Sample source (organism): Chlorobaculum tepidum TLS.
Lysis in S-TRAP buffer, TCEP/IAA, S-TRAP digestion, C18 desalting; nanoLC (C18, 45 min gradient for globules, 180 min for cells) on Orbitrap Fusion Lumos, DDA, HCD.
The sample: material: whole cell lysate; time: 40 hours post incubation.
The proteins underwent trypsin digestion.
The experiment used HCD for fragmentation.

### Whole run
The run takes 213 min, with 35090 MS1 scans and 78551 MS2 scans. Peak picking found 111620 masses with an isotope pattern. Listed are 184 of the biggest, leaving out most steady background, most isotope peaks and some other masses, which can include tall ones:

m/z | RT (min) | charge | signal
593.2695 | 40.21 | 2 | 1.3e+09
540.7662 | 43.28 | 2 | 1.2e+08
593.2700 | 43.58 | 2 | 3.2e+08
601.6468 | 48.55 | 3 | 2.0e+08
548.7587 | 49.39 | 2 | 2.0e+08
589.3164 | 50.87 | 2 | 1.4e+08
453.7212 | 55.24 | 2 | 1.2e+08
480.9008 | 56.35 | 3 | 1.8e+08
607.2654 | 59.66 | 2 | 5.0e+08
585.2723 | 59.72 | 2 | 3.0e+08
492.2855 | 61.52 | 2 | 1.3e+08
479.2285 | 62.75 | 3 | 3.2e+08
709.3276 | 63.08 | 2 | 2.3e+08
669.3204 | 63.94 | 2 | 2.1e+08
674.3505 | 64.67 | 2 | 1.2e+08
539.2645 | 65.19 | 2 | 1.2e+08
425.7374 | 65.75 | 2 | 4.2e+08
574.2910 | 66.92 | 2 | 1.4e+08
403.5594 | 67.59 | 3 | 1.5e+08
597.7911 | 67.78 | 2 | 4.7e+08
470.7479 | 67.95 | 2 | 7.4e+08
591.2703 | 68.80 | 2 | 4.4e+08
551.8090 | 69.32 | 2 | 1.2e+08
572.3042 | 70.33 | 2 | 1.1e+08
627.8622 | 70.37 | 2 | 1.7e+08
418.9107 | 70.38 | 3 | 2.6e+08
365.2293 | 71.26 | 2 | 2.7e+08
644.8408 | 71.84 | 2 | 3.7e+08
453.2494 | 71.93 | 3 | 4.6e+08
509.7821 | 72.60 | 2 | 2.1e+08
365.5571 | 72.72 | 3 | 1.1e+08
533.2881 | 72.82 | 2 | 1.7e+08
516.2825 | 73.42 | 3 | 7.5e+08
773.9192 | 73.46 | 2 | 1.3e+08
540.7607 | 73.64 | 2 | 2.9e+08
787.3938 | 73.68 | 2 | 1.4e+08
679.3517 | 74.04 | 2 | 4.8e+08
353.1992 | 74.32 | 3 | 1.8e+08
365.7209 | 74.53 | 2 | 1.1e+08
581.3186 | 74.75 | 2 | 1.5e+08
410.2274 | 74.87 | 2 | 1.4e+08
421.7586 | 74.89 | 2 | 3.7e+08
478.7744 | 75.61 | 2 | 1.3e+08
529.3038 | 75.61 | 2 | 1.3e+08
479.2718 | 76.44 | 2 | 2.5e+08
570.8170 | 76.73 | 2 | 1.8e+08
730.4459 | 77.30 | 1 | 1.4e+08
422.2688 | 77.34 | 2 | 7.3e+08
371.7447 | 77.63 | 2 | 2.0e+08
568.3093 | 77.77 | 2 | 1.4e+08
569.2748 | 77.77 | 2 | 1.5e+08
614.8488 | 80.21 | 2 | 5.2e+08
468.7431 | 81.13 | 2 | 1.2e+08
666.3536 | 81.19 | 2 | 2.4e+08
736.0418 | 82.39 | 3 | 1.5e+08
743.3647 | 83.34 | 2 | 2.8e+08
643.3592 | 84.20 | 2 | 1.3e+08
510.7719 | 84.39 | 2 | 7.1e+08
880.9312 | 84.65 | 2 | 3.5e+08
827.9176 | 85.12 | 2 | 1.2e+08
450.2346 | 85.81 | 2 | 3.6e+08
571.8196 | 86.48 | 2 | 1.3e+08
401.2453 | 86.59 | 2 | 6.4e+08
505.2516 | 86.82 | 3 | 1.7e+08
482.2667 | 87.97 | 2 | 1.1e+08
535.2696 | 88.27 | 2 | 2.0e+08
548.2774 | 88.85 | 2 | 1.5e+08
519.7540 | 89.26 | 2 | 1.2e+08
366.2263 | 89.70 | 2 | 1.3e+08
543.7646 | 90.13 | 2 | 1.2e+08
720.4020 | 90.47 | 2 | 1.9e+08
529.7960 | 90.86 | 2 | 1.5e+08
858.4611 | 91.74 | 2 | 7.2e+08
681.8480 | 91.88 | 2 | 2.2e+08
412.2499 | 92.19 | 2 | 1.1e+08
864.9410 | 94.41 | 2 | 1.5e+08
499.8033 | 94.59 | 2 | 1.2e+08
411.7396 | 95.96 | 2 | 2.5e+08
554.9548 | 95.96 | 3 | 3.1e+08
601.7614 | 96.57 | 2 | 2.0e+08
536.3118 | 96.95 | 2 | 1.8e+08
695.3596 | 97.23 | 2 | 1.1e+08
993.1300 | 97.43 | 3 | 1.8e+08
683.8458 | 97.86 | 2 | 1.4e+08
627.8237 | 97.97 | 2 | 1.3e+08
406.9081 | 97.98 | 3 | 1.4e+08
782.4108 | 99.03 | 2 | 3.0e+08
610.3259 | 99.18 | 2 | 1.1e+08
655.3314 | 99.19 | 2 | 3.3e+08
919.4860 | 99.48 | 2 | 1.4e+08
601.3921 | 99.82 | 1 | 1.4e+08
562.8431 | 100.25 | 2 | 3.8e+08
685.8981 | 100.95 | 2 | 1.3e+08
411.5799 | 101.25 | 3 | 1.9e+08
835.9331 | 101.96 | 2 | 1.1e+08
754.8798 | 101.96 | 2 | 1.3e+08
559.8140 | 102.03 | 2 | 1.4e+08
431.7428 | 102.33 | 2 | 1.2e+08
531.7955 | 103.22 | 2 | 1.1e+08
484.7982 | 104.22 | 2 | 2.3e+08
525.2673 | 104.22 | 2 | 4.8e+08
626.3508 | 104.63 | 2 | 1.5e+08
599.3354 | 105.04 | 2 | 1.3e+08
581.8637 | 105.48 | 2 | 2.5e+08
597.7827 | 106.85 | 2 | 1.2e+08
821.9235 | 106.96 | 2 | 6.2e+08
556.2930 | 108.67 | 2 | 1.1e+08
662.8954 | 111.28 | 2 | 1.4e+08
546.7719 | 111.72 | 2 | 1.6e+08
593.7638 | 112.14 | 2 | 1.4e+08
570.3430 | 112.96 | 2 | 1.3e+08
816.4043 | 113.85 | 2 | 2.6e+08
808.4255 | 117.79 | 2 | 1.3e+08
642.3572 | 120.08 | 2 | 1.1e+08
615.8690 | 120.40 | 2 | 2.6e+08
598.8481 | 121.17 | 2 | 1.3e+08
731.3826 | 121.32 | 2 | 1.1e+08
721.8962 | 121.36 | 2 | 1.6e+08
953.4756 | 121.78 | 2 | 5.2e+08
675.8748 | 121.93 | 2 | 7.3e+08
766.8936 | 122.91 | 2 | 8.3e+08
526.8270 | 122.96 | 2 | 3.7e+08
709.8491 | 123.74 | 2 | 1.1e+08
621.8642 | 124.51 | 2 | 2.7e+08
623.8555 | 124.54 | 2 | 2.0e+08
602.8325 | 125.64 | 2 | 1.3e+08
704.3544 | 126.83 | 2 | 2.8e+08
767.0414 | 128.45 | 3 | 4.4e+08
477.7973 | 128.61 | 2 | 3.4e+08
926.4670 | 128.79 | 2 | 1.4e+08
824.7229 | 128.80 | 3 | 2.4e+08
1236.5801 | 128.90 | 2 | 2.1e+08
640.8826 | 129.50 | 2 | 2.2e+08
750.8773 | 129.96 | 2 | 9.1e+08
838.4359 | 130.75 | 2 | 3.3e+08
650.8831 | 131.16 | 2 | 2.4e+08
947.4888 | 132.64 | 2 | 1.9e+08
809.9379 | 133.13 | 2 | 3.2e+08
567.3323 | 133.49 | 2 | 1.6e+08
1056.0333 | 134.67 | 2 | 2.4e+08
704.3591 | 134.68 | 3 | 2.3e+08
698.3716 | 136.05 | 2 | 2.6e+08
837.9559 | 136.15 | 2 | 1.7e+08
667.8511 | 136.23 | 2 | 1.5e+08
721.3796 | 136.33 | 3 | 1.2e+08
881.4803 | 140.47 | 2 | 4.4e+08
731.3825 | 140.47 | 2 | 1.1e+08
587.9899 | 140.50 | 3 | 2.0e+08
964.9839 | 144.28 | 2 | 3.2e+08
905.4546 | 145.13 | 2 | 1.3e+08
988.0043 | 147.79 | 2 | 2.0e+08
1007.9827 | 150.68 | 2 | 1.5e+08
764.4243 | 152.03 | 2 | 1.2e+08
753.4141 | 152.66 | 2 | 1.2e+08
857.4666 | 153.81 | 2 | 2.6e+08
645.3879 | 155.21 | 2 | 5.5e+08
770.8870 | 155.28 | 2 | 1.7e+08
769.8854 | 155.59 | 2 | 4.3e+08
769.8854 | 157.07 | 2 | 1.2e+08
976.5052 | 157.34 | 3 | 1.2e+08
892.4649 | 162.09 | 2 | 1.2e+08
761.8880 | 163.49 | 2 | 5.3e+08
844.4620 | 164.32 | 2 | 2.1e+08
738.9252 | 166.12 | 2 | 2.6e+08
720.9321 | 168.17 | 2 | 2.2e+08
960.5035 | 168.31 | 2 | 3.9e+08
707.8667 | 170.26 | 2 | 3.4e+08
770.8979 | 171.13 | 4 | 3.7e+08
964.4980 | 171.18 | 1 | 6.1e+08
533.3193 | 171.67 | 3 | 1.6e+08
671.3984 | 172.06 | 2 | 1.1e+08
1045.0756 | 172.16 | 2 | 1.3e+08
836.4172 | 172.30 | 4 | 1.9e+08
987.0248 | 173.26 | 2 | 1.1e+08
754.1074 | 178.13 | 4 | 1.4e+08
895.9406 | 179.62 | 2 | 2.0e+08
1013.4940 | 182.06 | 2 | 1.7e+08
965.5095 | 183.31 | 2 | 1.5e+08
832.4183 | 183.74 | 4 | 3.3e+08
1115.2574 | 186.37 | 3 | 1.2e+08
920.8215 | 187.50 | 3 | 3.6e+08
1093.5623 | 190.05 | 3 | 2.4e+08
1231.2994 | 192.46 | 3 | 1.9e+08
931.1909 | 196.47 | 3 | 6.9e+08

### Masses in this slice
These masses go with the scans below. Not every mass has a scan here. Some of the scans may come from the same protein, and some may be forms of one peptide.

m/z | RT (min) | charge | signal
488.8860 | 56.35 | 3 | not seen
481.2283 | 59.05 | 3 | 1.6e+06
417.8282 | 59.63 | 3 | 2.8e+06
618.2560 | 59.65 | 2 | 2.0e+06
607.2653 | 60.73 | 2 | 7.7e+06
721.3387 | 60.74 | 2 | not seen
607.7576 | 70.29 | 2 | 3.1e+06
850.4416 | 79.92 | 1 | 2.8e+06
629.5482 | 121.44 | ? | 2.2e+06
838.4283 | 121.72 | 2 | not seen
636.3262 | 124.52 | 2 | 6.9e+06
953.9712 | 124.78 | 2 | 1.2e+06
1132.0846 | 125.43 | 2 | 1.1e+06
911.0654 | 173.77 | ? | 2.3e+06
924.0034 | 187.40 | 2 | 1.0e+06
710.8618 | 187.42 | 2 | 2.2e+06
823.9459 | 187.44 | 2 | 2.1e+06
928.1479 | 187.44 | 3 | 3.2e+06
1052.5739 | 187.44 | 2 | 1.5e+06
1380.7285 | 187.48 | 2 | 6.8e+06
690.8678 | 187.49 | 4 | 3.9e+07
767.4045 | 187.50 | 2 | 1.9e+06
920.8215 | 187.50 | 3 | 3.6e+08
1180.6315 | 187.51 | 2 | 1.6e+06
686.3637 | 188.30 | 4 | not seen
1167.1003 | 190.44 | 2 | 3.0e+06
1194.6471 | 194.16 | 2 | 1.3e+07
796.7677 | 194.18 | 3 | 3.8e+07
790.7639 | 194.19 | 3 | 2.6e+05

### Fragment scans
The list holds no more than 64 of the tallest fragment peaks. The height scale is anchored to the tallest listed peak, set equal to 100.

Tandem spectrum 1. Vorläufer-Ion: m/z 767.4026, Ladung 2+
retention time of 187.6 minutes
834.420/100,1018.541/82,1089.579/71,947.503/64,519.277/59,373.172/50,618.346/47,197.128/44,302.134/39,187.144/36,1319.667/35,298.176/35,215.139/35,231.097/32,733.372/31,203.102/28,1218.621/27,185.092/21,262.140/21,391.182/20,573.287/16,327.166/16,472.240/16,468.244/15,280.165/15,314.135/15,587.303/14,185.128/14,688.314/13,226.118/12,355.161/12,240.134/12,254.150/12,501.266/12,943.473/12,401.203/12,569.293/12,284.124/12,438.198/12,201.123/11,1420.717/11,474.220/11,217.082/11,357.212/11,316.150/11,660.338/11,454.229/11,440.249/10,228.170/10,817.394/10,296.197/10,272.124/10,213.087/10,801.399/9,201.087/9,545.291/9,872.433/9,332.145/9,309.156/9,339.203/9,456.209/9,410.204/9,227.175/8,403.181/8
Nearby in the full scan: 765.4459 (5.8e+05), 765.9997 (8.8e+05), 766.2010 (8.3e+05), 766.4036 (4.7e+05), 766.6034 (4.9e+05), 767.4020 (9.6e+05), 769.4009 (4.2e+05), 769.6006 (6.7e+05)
Assignments: y2 at 262.140; y3 at 391.182; y4 at 519.277; y5 at 618.346; y6 at 733.372; y7 at 834.420; y8 at 947.503; y9 at 1018.541; y10 at 1089.579; y10 2+ at 545.291; y11 at 1218.621; y12 at 1319.667; y12 2+ at 660.338; y13 at 1420.717; b2 at 215.139; b6 at 587.303; y3-H2O at 373.172; y4-H2O at 501.266; y7-NH3 at 817.394; b2-H2O at 197.128; b3-H2O at 298.176; b6-H2O at 569.293; a2 at 187.144; int(TT-H2O) at 185.092; int(AI) at 185.128; int(EA) at 201.087; int(TT) at 203.102; int(TE-H2O) at 213.087; int(TD) at 217.082; int(VK) at 228.170; int(TE) at 231.097; int(EAA) at 272.124; int(TEA-H2O) at 284.124; int(TEA) at 302.134; int(TTE-H2O) at 314.135; int(TDV) at 316.150; int(TTE) at 332.145; int(VKE-H2O) at 339.203; int(VKE) at 357.212; int(AITD) at 401.203; int(TTEA) at 403.181; int(DVKE) at 472.240
Proposed sequence: LTTEAAITDVKEDK, confident
Source protein: Chaperonin GroEL (groEL, Q8KF02)

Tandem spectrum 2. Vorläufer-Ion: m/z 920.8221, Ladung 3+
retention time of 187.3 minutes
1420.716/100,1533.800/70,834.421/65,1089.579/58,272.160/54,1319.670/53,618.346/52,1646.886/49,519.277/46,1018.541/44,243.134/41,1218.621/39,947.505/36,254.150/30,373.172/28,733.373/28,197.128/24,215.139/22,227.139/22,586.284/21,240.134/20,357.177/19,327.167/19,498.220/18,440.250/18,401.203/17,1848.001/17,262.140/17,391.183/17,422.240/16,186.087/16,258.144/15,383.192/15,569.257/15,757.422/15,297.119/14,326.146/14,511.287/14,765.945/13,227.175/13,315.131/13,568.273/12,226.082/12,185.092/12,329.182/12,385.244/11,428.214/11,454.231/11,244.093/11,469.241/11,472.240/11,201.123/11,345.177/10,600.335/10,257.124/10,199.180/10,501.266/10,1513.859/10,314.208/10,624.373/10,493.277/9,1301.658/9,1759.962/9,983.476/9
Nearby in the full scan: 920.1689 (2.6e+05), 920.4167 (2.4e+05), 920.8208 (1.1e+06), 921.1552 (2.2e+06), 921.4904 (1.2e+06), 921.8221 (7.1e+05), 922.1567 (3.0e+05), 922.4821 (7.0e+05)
Against scan 1, the neutral mass is about 1226.65 Da heavier. The two peak together, so the shorter may have broken off the longer in the ion source. Recurring here: scan 1's y6, y7, y8, y9, y10, y11, y12 and y13.
Assignments: y2 at 262.140; y3 at 391.183; y4 at 519.277; y5 at 618.346; y6 at 733.373; y7 at 834.421; y8 at 947.505; y9 at 1018.541; y10 at 1089.579; y11 at 1218.621; y12 at 1319.670; y13 at 1420.716; y14 at 1533.800; y15 at 1646.886; y16 at 1759.962; b3 at 272.160; b4 at 401.203; b6 at 586.284; y3-H2O at 373.172; y4-H2O at 501.266; y5-H2O at 600.335; y12-H2O at 1301.658; b3-H2O at 254.150; b4-H2O at 383.192; b5-NH3 at 498.220; b6-H2O at 568.273; b6-NH3 at 569.257; b11-H2O at 983.476; int(NA) at 186.087; int(LT-H2O) at 197.128; int(IL-CO) at 199.180; int(SI) at 201.123; int(LT) at 215.139; int(EN-H2O) at 226.082; int(IL) at 227.175; int(KE-H2O) at 240.134; int(LE) at 243.134; int(EN) at 244.093; int(NAA) at 257.124; int(KE) at 258.144; int(ENA-H2O) at 297.119; int(SIL) at 314.208; int(ENA) at 315.131; int(AASV) at 329.182; int(SVAS) at 345.177; int(LEN) at 357.177; int(ASIL) at 385.244; int(ALEN) at 428.214; int(DVKE) at 472.240
Proposed sequence: SALENAASVASILLTTEAAITDVKEDK, confident
Source protein: Chaperonin GroEL (groEL, Q8KF02)

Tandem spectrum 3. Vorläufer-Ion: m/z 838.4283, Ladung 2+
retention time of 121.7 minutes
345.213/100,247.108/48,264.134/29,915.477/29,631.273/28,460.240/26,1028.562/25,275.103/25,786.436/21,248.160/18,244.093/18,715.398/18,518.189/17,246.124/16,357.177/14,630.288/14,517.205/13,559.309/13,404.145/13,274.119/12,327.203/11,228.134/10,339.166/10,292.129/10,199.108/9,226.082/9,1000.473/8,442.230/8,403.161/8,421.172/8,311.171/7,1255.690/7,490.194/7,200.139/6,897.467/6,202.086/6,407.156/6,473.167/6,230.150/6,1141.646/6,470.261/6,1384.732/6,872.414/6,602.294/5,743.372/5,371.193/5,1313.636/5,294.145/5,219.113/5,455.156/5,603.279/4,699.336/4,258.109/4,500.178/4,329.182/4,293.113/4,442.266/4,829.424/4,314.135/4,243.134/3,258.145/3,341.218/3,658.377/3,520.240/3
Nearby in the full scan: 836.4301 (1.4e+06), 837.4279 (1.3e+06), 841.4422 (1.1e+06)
Assignments: y2 at 248.160; y3 at 345.213; y4 at 460.240; y5 at 559.309; y6 at 658.377; y7 at 715.398; y8 at 786.436; y9 at 915.477; y10 at 1028.562; y11 at 1141.646; y12 at 1255.690; y13 at 1384.732; b2 at 292.129; b3 at 421.172; y2-H2O at 230.150; y3-H2O at 327.203; y4-H2O at 442.230; y9-H2O at 897.467; b2-H2O at 274.119; b2-NH3 at 275.103; b3-H2O at 403.161; b3-NH3 at 404.145; b4-H2O at 517.205; b4-NH3 at 518.189; b5-H2O at 630.288; b5-NH3 at 631.273; b6-H2O at 743.372; b7-H2O at 872.414; b9-H2O at 1000.473; b12-H2O at 1313.636; a2 at 264.134; precursor-H2O 2+ at 829.424; int(PT) at 199.108; int(NL-CO) at 200.139; int(EN-H2O) at 226.082; int(NL) at 228.134; int(IE) at 243.134; int(EN) at 244.093; int(EAG) at 258.109; int(YE) at 293.113; int(DPT) at 314.135; int(ENL-H2O) at 339.166; int(NLI) at 341.218; int(ENL) at 357.177; int(IEAG) at 371.193; int(YEN) at 407.156; int(ENLI) at 470.261; int(YENL) at 520.240
Proposed sequence: QYENLIEAGVVDPTK, confident
Source protein: Chaperonin GroEL (groEL, Q8KF02)

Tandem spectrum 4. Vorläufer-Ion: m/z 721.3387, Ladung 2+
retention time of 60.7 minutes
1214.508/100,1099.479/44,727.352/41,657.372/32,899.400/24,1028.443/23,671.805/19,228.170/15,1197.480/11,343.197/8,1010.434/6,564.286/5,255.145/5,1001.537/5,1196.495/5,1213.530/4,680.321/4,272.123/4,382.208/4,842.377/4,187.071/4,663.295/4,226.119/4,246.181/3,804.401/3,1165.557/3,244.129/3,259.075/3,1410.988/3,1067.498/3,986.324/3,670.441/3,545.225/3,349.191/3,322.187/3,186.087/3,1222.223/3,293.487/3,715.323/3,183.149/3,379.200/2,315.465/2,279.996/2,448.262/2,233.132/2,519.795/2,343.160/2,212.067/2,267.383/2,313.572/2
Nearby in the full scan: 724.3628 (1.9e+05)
Assignments: y5 at 564.286; y6 at 727.352; y7 at 842.377; y8 at 899.400; y9 at 1028.443; y10 at 1099.479; y11 at 1214.508; y12 2+ at 671.805; b2 at 228.170; b3 at 343.197; b7 at 715.323; y9-H2O at 1010.434; y11-H2O at 1196.495; y11-NH3 at 1197.480; y12-NH3 2+ at 663.295; int(NA) at 186.087; int(N[Deamidated]A) at 187.071; int(KN[Deamidated]) at 244.129
Proposed sequence: VKN[Deamidated]AEGDYGFNAR, confident
Source protein: Chaperonin GroEL (groEL, Q8KF02)

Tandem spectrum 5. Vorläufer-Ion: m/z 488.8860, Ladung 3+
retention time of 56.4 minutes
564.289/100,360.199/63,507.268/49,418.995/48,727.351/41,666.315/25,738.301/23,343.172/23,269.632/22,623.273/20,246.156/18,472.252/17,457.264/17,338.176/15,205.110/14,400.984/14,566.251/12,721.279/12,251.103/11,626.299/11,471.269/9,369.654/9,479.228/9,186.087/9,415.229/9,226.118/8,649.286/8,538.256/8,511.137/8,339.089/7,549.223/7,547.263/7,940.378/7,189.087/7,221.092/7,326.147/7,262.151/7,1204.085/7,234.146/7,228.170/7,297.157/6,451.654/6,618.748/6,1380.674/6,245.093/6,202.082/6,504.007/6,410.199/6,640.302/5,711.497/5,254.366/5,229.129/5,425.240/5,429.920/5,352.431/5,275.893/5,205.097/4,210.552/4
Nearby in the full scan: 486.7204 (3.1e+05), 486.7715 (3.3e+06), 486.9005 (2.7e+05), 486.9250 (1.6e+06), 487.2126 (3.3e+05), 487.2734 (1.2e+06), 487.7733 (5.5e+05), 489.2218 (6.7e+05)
Relative to scan 4, the neutral mass is about 22.97 Da heavier. Recurring here: scan 4's b2, y5 and y6. Shifted by that mass: scan 4's b7 to 738.301.
Assignments: y2 at 246.156; y3 at 360.199; y4 at 507.268; y5 at 564.289; y6 at 727.351; b2 at 228.170; b5 at 566.251; b6 at 623.273; b7 at 738.301; b7 2+ at 369.654; y2-NH3 at 229.129; y3-NH3 at 343.172; y5-NH3 at 547.263; b5-NH3 at 549.223; b7-NH3 at 721.279; b9-H2O at 940.378; a5 at 538.256; int(NA) at 186.087; int(GF) at 205.097; int(YG) at 221.092; int(NAE[Cation:Al]) at 339.089
Proposed sequence: VKNAEGDYGFNAR + an aluminium ion in place of three protons (+23.958 Da) (site open), probable
Source protein: Chaperonin GroEL (groEL, Q8KF02)

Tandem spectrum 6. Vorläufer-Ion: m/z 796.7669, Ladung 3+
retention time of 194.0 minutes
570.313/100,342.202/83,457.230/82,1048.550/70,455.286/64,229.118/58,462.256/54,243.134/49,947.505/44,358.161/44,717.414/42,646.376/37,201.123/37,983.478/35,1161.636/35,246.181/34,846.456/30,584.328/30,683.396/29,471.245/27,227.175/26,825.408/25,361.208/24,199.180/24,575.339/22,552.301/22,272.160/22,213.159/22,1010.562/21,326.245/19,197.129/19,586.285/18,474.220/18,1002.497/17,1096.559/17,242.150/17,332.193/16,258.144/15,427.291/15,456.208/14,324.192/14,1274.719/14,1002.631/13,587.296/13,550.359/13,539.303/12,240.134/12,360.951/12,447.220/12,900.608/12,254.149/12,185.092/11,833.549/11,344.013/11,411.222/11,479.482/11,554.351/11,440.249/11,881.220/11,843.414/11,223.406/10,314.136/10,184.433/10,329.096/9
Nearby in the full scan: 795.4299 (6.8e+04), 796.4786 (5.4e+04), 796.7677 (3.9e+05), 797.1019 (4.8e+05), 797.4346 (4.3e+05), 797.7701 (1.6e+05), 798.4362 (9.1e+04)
Compared with scan 2, the neutral mass is about 372.17 Da lighter. The peaks in common include scan 2's b3 and b6. Moved by the same mass: scan 2's y5 to 246.181 (y2 here), y6 to 361.208 (y3 here), y7 to 462.256 (y4 here), y8 to 575.339 (y5 here), y9 to 646.376 (y6 here).
Assignments: y2 at 246.181; y3 at 361.208; y4 at 462.256; y5 at 575.339; y6 at 646.376; y7 at 717.414; y8 at 846.456; y9 at 947.505; y10 at 1048.550; y11 at 1161.636; y12 at 1274.719; b3 at 272.160; b6 at 586.285; b9 at 843.414; b3-H2O at 254.149; b9-H2O at 825.408; b11-H2O at 983.478; b12-H2O at 1096.559; int(ASV-H2O) at 240.134; int(ASV) at 258.144; int(SILL) at 427.291
Proposed sequence: SALENAASVASILLTTEAAITDVK, confident
Source protein: Chaperonin GroEL (groEL, Q8KF02)

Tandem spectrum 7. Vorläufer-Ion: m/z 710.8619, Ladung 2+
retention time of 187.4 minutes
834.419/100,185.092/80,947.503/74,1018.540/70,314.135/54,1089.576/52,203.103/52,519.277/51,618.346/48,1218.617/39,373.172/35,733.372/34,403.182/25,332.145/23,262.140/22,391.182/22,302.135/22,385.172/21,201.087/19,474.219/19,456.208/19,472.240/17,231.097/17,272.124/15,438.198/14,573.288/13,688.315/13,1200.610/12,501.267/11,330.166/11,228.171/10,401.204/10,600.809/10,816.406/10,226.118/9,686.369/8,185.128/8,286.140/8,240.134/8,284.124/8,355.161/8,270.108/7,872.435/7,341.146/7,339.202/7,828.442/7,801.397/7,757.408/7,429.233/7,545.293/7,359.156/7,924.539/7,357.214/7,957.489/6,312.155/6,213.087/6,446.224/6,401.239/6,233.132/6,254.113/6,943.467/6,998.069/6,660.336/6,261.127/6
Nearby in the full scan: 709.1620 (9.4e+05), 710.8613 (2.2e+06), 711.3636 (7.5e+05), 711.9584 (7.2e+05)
Compared with scan 1, the neutral mass is about 113.08 Da lighter. Recurring here: scan 1's y6, y7, y8, y9, y10, y10 2+, y11 and y12 2+. Moved by the same mass: that scan's b6 to 474.219 (b5 here).
Assignments: y2 at 262.140; y3 at 391.182; y4 at 519.277; y5 at 618.346; y6 at 733.372; y7 at 834.419; y8 at 947.503; y9 at 1018.540; y10 at 1089.576; y10 2+ at 545.293; y11 at 1218.617; y12 2+ at 660.336; b2 at 203.103; b3 at 332.145; b4 at 403.182; b5 at 474.219; y3-H2O at 373.172; y4-H2O at 501.267; y7-H2O at 816.406; y11-H2O at 1200.610; y11-H2O 2+ at 600.809; b2-H2O at 185.092; b3-H2O at 314.135; b4-H2O at 385.172; b5-H2O at 456.208; a5 at 446.224; int(AI) at 185.128; int(EA) at 201.087; int(TE-H2O) at 213.087; int(VK) at 228.171; int(TE) at 231.097; int(EAA-H2O) at 254.113; int(EAA) at 272.124; int(TEA-H2O) at 284.124; int(TEA) at 302.135; int(ITD-H2O) at 312.155; int(ITD) at 330.166; int(VKE-H2O) at 339.202; int(VKE) at 357.214; int(AITD) at 401.204; int(ITDV) at 429.233; int(DVKE) at 472.240
Proposed sequence: TTEAAITDVKEDK, confident
Source protein: Chaperonin GroEL (groEL, Q8KF02)

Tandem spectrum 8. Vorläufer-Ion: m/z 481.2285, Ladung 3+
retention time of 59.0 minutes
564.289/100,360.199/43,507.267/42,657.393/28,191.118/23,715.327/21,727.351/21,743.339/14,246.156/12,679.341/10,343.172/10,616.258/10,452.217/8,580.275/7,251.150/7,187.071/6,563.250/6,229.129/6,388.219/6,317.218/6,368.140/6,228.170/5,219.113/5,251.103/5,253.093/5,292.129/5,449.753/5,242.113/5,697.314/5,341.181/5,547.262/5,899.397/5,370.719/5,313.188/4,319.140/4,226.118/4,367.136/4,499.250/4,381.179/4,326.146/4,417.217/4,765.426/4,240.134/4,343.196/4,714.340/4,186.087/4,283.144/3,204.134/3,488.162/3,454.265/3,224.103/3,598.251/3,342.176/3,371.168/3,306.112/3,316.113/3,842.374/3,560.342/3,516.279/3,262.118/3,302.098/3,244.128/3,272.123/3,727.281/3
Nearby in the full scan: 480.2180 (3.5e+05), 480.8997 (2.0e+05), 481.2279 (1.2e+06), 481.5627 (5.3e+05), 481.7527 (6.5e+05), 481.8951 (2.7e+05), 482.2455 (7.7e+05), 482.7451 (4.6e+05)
Same neutral mass as scan 4, in a different charge state, but 2 min earlier. The peaks in common include scan 4's b2, b3, b7, y5, y6, y7 and y8.
Assignments: y2 at 246.156; y3 at 360.199; y4 at 507.267; y5 at 564.289; y6 at 727.351; y7 at 842.374; y8 at 899.397; b2 at 228.170; b3 at 343.196; b7 at 715.327; y2-NH3 at 229.129; y3-NH3 at 343.172; y5-NH3 at 547.262; b7-H2O at 697.314; int(NA) at 186.087; int(N[Deamidated]A) at 187.071; int(KN[Deamidated]) at 244.128; int(FN) at 262.118; int(EGD) at 302.098; int(N[Deamidated]AE) at 316.113; int(GFN) at 319.140
Proposed sequence: VKN[Deamidated]AEGDYGFNAR, confident
Source protein: Chaperonin GroEL (groEL, Q8KF02)

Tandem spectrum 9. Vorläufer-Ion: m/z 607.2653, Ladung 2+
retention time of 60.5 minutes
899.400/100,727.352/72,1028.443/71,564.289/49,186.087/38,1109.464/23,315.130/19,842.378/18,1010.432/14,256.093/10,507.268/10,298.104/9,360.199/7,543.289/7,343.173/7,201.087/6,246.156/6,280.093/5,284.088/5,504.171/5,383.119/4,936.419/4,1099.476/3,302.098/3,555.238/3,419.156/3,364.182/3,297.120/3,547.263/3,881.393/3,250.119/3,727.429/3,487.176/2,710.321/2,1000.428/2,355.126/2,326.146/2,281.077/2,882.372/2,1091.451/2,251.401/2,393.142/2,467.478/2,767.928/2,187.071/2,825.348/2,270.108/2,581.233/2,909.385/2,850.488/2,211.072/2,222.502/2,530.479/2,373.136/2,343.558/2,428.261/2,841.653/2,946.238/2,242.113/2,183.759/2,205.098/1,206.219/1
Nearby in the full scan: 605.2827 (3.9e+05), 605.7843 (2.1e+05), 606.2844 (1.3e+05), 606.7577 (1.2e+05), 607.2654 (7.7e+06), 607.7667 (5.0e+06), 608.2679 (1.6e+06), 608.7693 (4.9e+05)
Relative to scan 4, this peptide measures about 228.15 Da lighter. The peaks in common include that scan's y5, y6, y7, y8, y9 and y10. Moved by the same mass: that scan's b7 to 487.176 (b5 here).
Assignments: y2 at 246.156; y3 at 360.199; y4 at 507.268; y5 at 564.289; y6 at 727.352; y6 2+ at 364.182; y7 at 842.378; y8 at 899.400; y9 at 1028.443; y10 at 1099.476; b2 at 186.087; b3 at 315.130; b5 at 487.176; y3-NH3 at 343.173; y5-NH3 at 547.263; y6-NH3 at 710.321; y7-NH3 at 825.348; y8-H2O at 881.393; y8-NH3 at 882.372; y9-H2O at 1010.432; b3-H2O at 297.120; b3-NH3 at 298.104; b4-NH3 at 355.126; int(EG) at 187.071; int(AE) at 201.087; int(GF) at 205.098; int(EGD-H2O) at 284.088; int(EGD) at 302.098; int(AEGD) at 373.136; int(GDYG) at 393.142
Proposed sequence: NAEGDYGFNAR, confident
Source protein: Chaperonin GroEL (groEL, Q8KF02)

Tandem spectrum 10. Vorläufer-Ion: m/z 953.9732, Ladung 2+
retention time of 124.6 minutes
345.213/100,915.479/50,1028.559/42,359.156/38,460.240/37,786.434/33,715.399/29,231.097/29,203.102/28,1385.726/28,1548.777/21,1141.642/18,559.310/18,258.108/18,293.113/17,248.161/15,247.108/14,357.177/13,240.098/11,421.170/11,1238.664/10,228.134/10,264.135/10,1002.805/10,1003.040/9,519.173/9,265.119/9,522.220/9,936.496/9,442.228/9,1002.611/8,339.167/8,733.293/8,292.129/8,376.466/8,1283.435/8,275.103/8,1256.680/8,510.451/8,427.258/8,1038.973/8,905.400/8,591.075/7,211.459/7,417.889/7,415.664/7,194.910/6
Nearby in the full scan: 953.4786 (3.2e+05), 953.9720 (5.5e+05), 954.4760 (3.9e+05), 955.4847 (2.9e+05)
Relative to scan 3, this peptide measures about 231.09 Da heavier. Shared peaks include scan 3's y3, y4, y5, y7, y8, y9, y10 and y11.
Assignments: y2 at 248.161; y3 at 345.213; y4 at 460.240; y5 at 559.310; y7 at 715.399; y8 at 786.434; y9 at 915.479; y10 at 1028.559; y11 at 1141.642; y12 at 1256.680; y13 at 1385.726; y14 at 1548.777; b2 at 231.097; b3 at 359.156; b4 at 522.220; y4-H2O at 442.228; y12-H2O at 1238.664; a2 at 203.102; int(AGV) at 228.134; int(EQ-H2O) at 240.098; int(EQ) at 258.108; int(QY-CO) at 264.135; int(YE-CO) at 265.119; int(YE-H2O) at 275.103; int(QY) at 292.129; int(YE) at 293.113; int(EAGV) at 357.177; int(EQY) at 421.170; int(LIEA) at 427.258
Proposed sequence: TEQYEN[Deamidated]LIEAGVVDPTK, probable
Source protein: Chaperonin GroEL (groEL, Q8KF02)

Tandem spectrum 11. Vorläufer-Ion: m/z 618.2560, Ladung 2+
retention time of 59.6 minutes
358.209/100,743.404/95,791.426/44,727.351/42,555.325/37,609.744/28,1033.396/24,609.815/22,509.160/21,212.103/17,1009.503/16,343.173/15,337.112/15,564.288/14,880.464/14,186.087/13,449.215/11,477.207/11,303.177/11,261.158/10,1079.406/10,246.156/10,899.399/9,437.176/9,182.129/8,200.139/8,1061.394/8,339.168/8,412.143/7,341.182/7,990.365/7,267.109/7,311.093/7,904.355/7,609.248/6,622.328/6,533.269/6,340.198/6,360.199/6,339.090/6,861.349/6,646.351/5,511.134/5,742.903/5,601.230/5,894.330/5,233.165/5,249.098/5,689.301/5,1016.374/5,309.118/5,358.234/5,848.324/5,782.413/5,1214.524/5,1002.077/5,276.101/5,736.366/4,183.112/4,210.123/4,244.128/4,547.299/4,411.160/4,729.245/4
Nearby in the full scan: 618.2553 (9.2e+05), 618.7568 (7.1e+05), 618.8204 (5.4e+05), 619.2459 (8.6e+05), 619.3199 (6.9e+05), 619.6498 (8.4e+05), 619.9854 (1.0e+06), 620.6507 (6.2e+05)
Relative to scan 9, this peptide measures about 21.98 Da heavier. Shared peaks include that scan's b2, y2, y3, y5, y6 and y8. Shifted by that mass: scan 9's b3 to 337.112, b5 to 509.160.
Assignments: y2 at 246.156; y3 at 360.199; y5 at 564.288; y6 at 727.351; y8 at 899.399; b2 at 186.087; b3 at 337.112; b5 at 509.160; b7 at 729.245; b9 at 990.365; b10 at 1061.394; y3-NH3 at 343.173; y9-NH3 at 1033.396; a3 at 309.118; precursor-H2O 2+ at 609.248; precursor-NH3 2+ at 609.744
Proposed sequence: NAEGDYGFNAR with a sodium ion in place of a proton (+21.982 Da); the site is not settled, probable
Source protein: Chaperonin GroEL (groEL, Q8KF02)

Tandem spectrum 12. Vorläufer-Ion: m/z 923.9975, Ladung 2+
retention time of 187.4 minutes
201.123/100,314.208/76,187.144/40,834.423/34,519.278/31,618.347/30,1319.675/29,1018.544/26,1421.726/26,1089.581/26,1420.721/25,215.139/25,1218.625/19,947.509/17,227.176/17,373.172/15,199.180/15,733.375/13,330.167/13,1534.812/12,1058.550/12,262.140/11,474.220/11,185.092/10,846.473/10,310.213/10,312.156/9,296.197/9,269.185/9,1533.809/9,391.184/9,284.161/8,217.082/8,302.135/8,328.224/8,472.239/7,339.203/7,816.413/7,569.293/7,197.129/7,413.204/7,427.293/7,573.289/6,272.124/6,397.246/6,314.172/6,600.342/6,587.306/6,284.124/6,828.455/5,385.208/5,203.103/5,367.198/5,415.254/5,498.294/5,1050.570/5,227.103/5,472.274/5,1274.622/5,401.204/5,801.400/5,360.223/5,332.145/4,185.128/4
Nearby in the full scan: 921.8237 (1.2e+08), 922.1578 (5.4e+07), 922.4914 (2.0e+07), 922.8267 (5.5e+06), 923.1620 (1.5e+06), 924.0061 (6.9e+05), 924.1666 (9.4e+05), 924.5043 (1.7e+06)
Relative to scan 1, the neutral mass is about 313.19 Da heavier. The peaks in common include that scan's y6, y7, y8, y9, y10, y11, y12 and y13.
Assignments: y2 at 262.140; y3 at 391.184; y4 at 519.278; y5 at 618.347; y6 at 733.375; y7 at 834.423; y8 at 947.509; y9 at 1018.544; y10 at 1089.581; y11 at 1218.625; y12 at 1319.675; y13 at 1420.721; y14 at 1533.809; b2 at 201.123; b3 at 314.208; b4 at 427.293; y3-H2O at 373.172; y5-H2O at 600.342; y7-H2O at 816.413; b3-H2O at 296.197; int(TT-H2O) at 185.092; int(AI) at 185.128; int(LT-CO) at 187.144; int(LT-H2O) at 197.129; int(IL-CO) at 199.180; int(TT) at 203.103; int(LT) at 215.139; int(TD) at 217.082; int(IL) at 227.176; int(EAA) at 272.124; int(TEA-H2O) at 284.124; int(TEA) at 302.135; int(LLT-H2O) at 310.213; int(ITD-H2O) at 312.156; int(LLT) at 328.224; int(ITD) at 330.167; int(TTE) at 332.145; int(EAAI) at 385.208; int(AITD) at 401.204; int(DVKE) at 472.239; y13 M+1 at 1421.726; y14 M+1 at 1534.812
Proposed sequence: SILLTTEAAITDVKEDK, probable
Source protein: Chaperonin GroEL (groEL, Q8KF02)

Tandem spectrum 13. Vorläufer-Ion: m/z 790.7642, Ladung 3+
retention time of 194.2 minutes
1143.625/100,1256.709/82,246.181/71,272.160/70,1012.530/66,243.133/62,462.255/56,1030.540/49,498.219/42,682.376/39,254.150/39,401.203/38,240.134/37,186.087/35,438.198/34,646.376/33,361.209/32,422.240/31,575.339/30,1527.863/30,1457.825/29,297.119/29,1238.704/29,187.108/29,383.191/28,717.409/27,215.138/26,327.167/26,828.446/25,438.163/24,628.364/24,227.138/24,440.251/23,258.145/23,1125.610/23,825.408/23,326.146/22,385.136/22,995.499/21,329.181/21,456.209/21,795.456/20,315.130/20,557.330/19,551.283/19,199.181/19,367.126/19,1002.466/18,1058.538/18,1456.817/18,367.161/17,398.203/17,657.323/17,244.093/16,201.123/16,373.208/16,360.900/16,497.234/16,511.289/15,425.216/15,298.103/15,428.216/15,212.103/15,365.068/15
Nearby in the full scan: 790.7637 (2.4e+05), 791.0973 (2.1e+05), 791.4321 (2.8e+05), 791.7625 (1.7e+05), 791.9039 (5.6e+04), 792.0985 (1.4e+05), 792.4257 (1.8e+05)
Assignments: y2 at 246.181; y3 at 361.209; y4 at 462.255; y5 at 575.339; y6 at 646.376; y7 at 717.409; y8 at 828.446; y10 at 1030.540; y11 at 1143.625; y12 at 1256.709; y14 at 1456.817; y15 at 1527.863; b3 at 272.160; b4 at 401.203; b7 at 657.323; y5-H2O at 557.330; y6-H2O at 628.364; y10-H2O at 1012.530; y11-H2O at 1125.610; y12-H2O at 1238.704; b3-H2O at 254.150; b4-H2O at 383.191; b5-H2O at 497.234; b5-NH3 at 498.219; b9-H2O at 825.408; a4 at 373.208; int(NA) at 186.087; int(SV) at 187.108; int(SI) at 201.123; int(LT) at 215.138; int(ASV-H2O) at 240.134; int(LE) at 243.133; int(EN) at 244.093; int(ASV) at 258.145; int(ENA-H2O) at 297.119; int(ENA) at 315.130; int(AASV) at 329.181; int(ALEN) at 428.216; y14 M+1 at 1457.825
Proposed sequence: SALENAASVASILLTTE[Dehydrated]AAITDVK, possible or SALENAASVASILLT[Dehydrated]TEAAITDVK, unlikely or SALENAASVASILLTT[Dehydrated]EAAITDVK, unlikely
Source protein: Chaperonin GroEL (groEL, Q8KF02)

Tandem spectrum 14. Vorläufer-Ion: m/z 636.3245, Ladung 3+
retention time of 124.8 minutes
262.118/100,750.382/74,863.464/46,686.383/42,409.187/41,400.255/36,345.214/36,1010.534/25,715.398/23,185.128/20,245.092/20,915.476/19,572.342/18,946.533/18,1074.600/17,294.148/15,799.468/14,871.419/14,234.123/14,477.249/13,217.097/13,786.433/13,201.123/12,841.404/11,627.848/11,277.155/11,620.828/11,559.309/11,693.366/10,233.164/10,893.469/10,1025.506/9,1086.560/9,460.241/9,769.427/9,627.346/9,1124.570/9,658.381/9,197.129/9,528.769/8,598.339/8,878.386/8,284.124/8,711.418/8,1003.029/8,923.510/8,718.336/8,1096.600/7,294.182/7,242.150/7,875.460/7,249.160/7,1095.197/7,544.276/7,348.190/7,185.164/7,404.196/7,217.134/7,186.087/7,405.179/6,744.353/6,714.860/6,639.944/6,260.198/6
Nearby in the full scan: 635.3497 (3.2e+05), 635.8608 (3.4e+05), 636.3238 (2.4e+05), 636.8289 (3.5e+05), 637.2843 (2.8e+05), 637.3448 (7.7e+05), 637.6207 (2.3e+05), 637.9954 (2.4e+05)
Assignments: y3 at 345.214; y4 at 460.241; y5 at 559.309; y6 at 658.381; y7 at 715.398; y8 at 786.433; y9 at 915.476; b7 at 878.386
Proposed sequence: TEQYENLIEAGVVDPTK with an M+1 precursor, probable
Source protein: Chaperonin GroEL (groEL, Q8KF02)

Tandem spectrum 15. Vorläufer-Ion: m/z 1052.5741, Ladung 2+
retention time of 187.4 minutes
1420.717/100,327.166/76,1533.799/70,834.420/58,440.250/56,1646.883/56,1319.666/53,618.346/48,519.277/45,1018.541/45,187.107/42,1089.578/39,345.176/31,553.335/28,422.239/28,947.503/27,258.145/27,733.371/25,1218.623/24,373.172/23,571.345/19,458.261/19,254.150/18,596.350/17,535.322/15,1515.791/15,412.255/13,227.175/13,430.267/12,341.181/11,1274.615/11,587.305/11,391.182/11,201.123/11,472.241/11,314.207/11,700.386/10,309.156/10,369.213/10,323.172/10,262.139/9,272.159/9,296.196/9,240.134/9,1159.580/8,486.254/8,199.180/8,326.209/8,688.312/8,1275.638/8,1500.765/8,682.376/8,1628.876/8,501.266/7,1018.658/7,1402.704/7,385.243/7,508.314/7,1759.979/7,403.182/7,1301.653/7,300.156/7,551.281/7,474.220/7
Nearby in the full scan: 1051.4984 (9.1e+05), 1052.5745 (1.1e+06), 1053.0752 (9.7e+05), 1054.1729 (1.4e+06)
Relative to scan 12, the neutral mass is about 257.15 Da heavier. Recurring here: scan 12's y7, y8, y9, y10, y11, y12, y13 and y14.
Assignments: y2 at 262.139; y3 at 391.182; y4 at 519.277; y5 at 618.346; y6 at 733.371; y7 at 834.420; y8 at 947.503; y9 at 1018.541; y10 at 1089.578; y11 at 1218.623; y12 at 1319.666; y13 at 1420.717; y14 at 1533.799; y15 at 1646.883; y16 at 1759.979; b2 at 187.107; b3 at 258.145; b4 at 345.176; b5 at 458.261; b6 at 571.345; y3-H2O at 373.172; y4-H2O at 501.266; y12-H2O at 1301.653; y13-H2O at 1402.704; y14-H2O at 1515.791; y15-H2O at 1628.876; b3-H2O at 240.134; b4-H2O at 327.166; b5-H2O at 440.250; b6-H2O at 553.335; a5 at 430.267; int(IL-CO) at 199.180; int(SI) at 201.123; int(IL) at 227.175; int(ASI-H2O) at 254.150; int(ASI) at 272.159; int(SIL-H2O) at 296.196; int(SIL) at 314.207; int(ASIL) at 385.243; int(TTEA) at 403.182; int(DVKE) at 472.241
Proposed sequence: SVASILLTTEAAITDVKEDK, confident
Source protein: Chaperonin GroEL (groEL, Q8KF02)

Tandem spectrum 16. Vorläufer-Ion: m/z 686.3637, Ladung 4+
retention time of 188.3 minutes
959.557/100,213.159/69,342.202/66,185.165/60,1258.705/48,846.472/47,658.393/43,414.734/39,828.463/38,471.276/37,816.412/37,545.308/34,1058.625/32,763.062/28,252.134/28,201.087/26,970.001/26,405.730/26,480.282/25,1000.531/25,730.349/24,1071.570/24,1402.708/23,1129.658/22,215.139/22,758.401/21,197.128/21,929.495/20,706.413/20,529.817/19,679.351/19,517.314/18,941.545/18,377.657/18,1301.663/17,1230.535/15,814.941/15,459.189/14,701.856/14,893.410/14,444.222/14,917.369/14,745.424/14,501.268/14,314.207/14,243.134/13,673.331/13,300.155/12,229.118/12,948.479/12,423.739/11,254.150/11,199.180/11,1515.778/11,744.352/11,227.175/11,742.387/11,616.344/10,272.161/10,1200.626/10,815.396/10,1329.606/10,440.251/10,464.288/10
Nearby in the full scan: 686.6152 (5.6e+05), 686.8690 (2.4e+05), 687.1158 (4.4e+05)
Assignments: y4 at 501.268; y7 at 816.412; y8 at 929.495; y9 at 1000.531; y10 at 1071.570; y12 at 1301.663; y13 at 1402.708; y13 2+ at 701.856; y14 2+ at 758.401; y15 2+ at 814.941; b3 at 272.161; b8 at 744.352; b3-H2O at 254.150
Proposed sequence: SALENAASVASILLTTEAAITDVKED[Dehydrated]K, unlikely or SALENAASVASILLTTEAAITDVKE[Dehydrated]DK, unlikely
Source protein: Chaperonin GroEL (groEL, Q8KF02), if the peptide is right

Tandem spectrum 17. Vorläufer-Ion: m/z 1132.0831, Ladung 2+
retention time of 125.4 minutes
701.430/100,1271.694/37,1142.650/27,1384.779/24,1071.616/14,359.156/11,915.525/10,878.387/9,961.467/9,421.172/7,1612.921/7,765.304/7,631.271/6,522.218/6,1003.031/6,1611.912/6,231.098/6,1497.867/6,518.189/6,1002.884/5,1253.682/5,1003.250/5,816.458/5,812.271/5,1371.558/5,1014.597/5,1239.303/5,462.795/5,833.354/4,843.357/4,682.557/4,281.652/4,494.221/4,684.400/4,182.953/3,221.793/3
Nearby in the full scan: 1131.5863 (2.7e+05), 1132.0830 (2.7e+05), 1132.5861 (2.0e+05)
Assignments: y6 at 701.430; y7 at 816.458; y8 at 915.525; y9 at 1014.597; y10 at 1071.616; y11 at 1142.650; y12 at 1271.694; y13 at 1384.779; y14 at 1497.867; y15 at 1611.912; b2 at 231.098; b3 at 359.156; b4 at 522.218; b6 at 765.304; b7 at 878.387; y6-NH3 at 684.400; y12-H2O at 1253.682; a4 at 494.221; int(EQY) at 421.172; y15 M+1 at 1612.921
Proposed sequence: TEQYENLIEAGVVDPTKVTR with an M+1 precursor, confident
Source protein: Chaperonin GroEL (groEL, Q8KF02)

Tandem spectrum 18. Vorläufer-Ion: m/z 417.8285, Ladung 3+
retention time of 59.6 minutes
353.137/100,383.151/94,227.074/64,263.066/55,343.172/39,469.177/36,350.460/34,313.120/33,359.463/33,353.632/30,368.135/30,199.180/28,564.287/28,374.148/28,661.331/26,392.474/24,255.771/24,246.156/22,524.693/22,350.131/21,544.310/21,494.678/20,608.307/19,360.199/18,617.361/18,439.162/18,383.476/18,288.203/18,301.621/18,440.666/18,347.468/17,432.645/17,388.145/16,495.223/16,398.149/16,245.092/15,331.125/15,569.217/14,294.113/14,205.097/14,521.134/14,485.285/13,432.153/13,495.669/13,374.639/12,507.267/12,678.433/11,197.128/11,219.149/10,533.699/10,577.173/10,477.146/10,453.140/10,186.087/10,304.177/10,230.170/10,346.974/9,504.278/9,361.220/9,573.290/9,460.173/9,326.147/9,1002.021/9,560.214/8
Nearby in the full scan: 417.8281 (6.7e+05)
Compared with scan 9, the neutral mass is about 37.95 Da heavier. The peaks in common include scan 9's b2, y2, y3, y4 and y5.
Assignments: y2 at 246.156; y3 at 360.199; y4 at 507.267; y5 at 564.287; y7 2+ at 440.666; y8 2+ at 469.177; y8 3+ at 313.120; y9 2+ at 533.699; y10 2+ at 569.217; b2 at 186.087; y3-NH3 at 343.172; y7-NH3 2+ at 432.153; y8-H2O 2+ at 460.173; y9-H2O 2+ at 524.693; y10-H2O 2+ at 560.214
Proposed sequence: NAEGDYGFNAR with a calcium ion in place of two protons (+37.947 Da); the site is not settled, probable
Source protein: Chaperonin GroEL (groEL, Q8KF02)

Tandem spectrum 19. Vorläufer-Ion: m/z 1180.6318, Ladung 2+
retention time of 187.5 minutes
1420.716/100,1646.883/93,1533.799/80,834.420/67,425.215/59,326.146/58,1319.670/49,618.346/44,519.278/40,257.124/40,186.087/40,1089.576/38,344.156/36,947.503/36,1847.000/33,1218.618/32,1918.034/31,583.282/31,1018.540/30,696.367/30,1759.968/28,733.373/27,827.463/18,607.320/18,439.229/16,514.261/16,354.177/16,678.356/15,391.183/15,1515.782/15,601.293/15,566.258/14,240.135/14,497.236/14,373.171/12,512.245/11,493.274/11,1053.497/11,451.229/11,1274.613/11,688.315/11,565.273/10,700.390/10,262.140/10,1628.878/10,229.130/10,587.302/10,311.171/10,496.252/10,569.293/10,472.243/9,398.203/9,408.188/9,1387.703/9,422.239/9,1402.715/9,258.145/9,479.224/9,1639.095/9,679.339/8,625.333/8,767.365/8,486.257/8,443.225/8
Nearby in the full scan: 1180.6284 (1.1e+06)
Against scan 15, the neutral mass is about 256.12 Da heavier. Recurring here: that scan's y9, y10, y11, y12, y13, y14, y15 and y16. Moved by the same mass: that scan's b2 to 443.225 (b5 here), b3 to 514.261 (b6 here), b4 to 601.293 (b7 here), b6 to 827.463 (b9 here).
Assignments: y2 at 262.140; y3 at 391.183; y4 at 519.278; y5 at 618.346; y6 at 733.373; y7 at 834.420; y8 at 947.503; y9 at 1018.540; y10 at 1089.576; y11 at 1218.618; y12 at 1319.670; y13 at 1420.716; y14 at 1533.799; y15 at 1646.883; y16 at 1759.968; y17 at 1847.000; y18 at 1918.034; b2 at 186.087; b3 at 257.124; b4 at 344.156; b5 at 443.225; b6 at 514.261; b7 at 601.293; b9 at 827.463; y3-H2O at 373.171; y13-H2O at 1402.715; y14-H2O at 1515.782; y15-H2O at 1628.878; b4-H2O at 326.146; b5-H2O at 425.215; b6-H2O at 496.252; b6-NH3 at 497.236; b7-H2O at 583.282; b8-H2O at 696.367; a3 at 229.130; int(KE-H2O) at 240.135; int(KE) at 258.145; int(DVKE) at 472.243
Proposed sequence: NAASVASILLTTEAAITDVKEDK, confident
Source protein: Chaperonin GroEL (groEL, Q8KF02)

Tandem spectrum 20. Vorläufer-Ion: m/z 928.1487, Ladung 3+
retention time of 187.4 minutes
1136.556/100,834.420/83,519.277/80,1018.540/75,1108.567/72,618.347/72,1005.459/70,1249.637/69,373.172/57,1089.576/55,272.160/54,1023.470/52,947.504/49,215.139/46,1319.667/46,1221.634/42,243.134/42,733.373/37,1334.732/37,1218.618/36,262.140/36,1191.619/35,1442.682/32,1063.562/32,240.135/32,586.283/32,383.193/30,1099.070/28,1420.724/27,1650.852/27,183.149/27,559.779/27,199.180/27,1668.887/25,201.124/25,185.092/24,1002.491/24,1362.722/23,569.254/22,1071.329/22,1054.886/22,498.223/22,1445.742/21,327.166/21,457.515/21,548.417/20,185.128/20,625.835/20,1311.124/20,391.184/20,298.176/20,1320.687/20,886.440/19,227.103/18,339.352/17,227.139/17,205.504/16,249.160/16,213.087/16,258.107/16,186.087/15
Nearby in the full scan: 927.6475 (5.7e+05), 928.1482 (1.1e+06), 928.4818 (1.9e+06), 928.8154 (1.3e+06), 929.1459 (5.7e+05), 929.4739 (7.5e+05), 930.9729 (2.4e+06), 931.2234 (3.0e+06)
Assignments: nothing assigned
Proposed sequence: unassigned

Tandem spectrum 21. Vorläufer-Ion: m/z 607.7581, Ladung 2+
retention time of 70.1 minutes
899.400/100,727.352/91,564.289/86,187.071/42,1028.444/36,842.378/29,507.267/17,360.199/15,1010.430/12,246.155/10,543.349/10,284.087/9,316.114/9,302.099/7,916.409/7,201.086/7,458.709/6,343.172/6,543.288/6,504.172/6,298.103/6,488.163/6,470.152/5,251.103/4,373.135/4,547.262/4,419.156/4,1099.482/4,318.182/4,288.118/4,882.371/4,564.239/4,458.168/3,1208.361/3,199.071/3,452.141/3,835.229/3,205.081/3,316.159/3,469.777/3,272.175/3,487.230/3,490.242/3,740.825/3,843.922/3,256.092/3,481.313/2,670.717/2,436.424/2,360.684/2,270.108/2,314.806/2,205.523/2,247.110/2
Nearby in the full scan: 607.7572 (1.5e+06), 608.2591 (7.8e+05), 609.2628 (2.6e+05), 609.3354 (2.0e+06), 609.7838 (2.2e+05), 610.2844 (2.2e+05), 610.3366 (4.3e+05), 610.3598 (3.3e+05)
Relative to scan 9, the neutral mass is about 0.99 Da heavier. Recurring here: that scan's y3, y4, y5, y6, y7, y8, y9 and y10. Moved by the same mass: that scan's b2 to 187.071, b3 to 316.114, b5 to 488.163.
Assignments: y2 at 246.155; y3 at 360.199; y4 at 507.267; y5 at 564.289; y6 at 727.352; y7 at 842.378; y8 at 899.400; y9 at 1028.444; y10 at 1099.482; b2 at 187.071; b3 at 316.114; b4 at 373.135; b5 at 488.163; y3-NH3 at 343.172; y4-NH3 at 490.242; y5-NH3 at 547.262; y8-NH3 at 882.371; y9-H2O at 1010.430; b3-H2O at 298.103; b5-H2O at 470.152; a3 at 288.118; int(AE) at 201.086; int(EGD-H2O) at 284.087; int(EGD) at 302.099
Proposed sequence: N[Deamidated]AEGDYGFNAR, confident
Source protein: Chaperonin GroEL (groEL, Q8KF02)

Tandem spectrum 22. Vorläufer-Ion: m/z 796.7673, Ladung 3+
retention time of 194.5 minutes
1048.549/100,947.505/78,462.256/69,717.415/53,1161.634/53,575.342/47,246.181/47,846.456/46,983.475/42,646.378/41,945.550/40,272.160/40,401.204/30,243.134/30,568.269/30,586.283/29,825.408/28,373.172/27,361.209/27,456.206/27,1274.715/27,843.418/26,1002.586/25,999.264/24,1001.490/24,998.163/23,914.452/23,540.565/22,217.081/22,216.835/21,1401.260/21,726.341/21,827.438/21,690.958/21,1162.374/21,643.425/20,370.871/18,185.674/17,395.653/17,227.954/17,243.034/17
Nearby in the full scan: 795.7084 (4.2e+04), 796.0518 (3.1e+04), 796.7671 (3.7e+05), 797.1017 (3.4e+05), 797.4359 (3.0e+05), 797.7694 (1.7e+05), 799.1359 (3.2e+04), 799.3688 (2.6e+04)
The same precursor as scan 6. Recurring here: that scan's y5, y6, y7, y8, y9, y10, y11 and y12.
Assignments: y2 at 246.181; y3 at 361.209; y4 at 462.256; y5 at 575.342; y6 at 646.378; y7 at 717.415; y8 at 846.456; y9 at 947.505; y10 at 1048.549; y11 at 1161.634; y12 at 1274.715; b3 at 272.160; b4 at 401.204; b6 at 586.283; b9 at 843.418; b10 at 914.452; b11 at 1001.490; b6-H2O at 568.269; b8-H2O at 726.341; b9-H2O at 825.408; b11-H2O at 983.475; int(TD) at 217.081; int(LE) at 243.134; int(TEAA) at 373.172
Proposed sequence: SALENAASVASILLTTEAAITDVK, confident
Source protein: Chaperonin GroEL (groEL, Q8KF02)

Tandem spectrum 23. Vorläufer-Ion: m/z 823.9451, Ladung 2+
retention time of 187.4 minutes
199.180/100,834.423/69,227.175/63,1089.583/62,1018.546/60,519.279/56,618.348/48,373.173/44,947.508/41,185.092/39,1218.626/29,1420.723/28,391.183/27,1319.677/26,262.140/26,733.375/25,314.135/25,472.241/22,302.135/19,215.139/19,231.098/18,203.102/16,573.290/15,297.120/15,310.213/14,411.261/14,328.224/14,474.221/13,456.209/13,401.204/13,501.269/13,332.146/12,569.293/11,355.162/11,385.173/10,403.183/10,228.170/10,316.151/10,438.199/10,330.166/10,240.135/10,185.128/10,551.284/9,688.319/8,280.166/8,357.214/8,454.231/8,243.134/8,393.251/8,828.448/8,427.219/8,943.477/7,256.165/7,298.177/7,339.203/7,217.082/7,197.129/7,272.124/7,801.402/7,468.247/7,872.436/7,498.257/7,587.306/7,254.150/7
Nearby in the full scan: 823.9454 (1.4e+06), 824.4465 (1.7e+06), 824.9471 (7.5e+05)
Relative to scan 1, the neutral mass is about 113.09 Da heavier. Shared peaks include that scan's y6, y7, y8, y9, y10, y11, y12 and y13. Shifted by that mass: that scan's b2 to 328.224 (b3 here).
Assignments: y2 at 262.140; y3 at 391.183; y4 at 519.279; y5 at 618.348; y6 at 733.375; y7 at 834.423; y8 at 947.508; y9 at 1018.546; y10 at 1089.583; y11 at 1218.626; y12 at 1319.677; y13 at 1420.723; b2 at 227.175; b3 at 328.224; y3-H2O at 373.173; y4-H2O at 501.269; b3-H2O at 310.213; b4-H2O at 411.261; a2 at 199.180; int(TT-H2O) at 185.092; int(AI) at 185.128; int(LT-H2O) at 197.129; int(TT) at 203.102; int(LT) at 215.139; int(TD) at 217.082; int(VK) at 228.170; int(TE) at 231.098; int(AAI) at 256.165; int(EAA) at 272.124; int(TEA) at 302.135; int(TTE-H2O) at 314.135; int(TDV) at 316.151; int(ITD) at 330.166; int(TTE) at 332.146; int(VKE-H2O) at 339.203; int(VKE) at 357.214; int(AITD) at 401.204; int(TTEA) at 403.183; int(DVKE) at 472.241
Proposed sequence: LLTTEAAITDVKEDK, confident
Source protein: Chaperonin GroEL (groEL, Q8KF02)

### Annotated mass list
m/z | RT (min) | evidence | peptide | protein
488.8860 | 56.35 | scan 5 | VKNAEGDYGFNAR and an aluminium ion in place of three protons (+23.958 Da), position not fixed by the fragments | groEL
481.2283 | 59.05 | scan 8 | VKN[Deamidated]AEGDYGFNAR | groEL
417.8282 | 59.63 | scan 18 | NAEGDYGFNAR + a calcium ion in place of two protons (+37.947 Da) (site open) | groEL
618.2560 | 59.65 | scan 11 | NAEGDYGFNAR + a sodium ion in place of a proton (+21.982 Da) (site open) | groEL
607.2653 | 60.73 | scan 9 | NAEGDYGFNAR | groEL
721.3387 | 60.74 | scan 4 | VKN[Deamidated]AEGDYGFNAR | groEL
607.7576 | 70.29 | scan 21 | N[Deamidated]AEGDYGFNAR | groEL
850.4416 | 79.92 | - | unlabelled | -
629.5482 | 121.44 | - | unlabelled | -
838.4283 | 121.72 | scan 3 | QYENLIEAGVVDPTK | groEL
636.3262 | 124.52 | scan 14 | TEQYENLIEAGVVDPTK with an M+1 precursor | groEL
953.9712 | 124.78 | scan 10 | TEQYEN[Deamidated]LIEAGVVDPTK | groEL
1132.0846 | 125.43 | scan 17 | TEQYENLIEAGVVDPTKVTR with an M+1 precursor | groEL
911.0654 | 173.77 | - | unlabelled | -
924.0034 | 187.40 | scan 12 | SILLTTEAAITDVKEDK | groEL
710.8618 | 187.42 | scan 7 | TTEAAITDVKEDK | groEL
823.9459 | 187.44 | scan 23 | LLTTEAAITDVKEDK | groEL
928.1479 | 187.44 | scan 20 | unlabelled | -
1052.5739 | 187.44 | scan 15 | SVASILLTTEAAITDVKEDK | groEL
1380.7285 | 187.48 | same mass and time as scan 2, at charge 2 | SALENAASVASILLTTEAAITDVKEDK | groEL
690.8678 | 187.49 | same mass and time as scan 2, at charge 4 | SALENAASVASILLTTEAAITDVKEDK | groEL
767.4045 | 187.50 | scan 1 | LTTEAAITDVKEDK | groEL
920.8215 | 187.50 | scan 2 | SALENAASVASILLTTEAAITDVKEDK | groEL
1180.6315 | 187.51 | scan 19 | NAASVASILLTTEAAITDVKEDK | groEL
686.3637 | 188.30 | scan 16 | SALENAASVASILLTTEAAITDVKED[Dehydrated]K (only a guess) | groEL, if the peptide is right
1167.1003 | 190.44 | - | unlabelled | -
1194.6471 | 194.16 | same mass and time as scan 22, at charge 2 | SALENAASVASILLTTEAAITDVK | groEL
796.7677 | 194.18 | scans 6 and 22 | SALENAASVASILLTTEAAITDVK | groEL
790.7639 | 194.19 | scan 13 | SALENAASVASILLTTE[Dehydrated]AAITDVK (site uncertain) | groEL

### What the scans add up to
- Scans 1, 2, 3, 4, 5, 6, 7, 8, 9, 10, 11, 12, 13, 14, 15, 17, 18, 19, 21, 22 and 23: 13 peptides of Chaperonin GroEL (groEL, Q8KF02). These scans cover residues 470-529 of its 545 residues. Scan 16 may belong here too.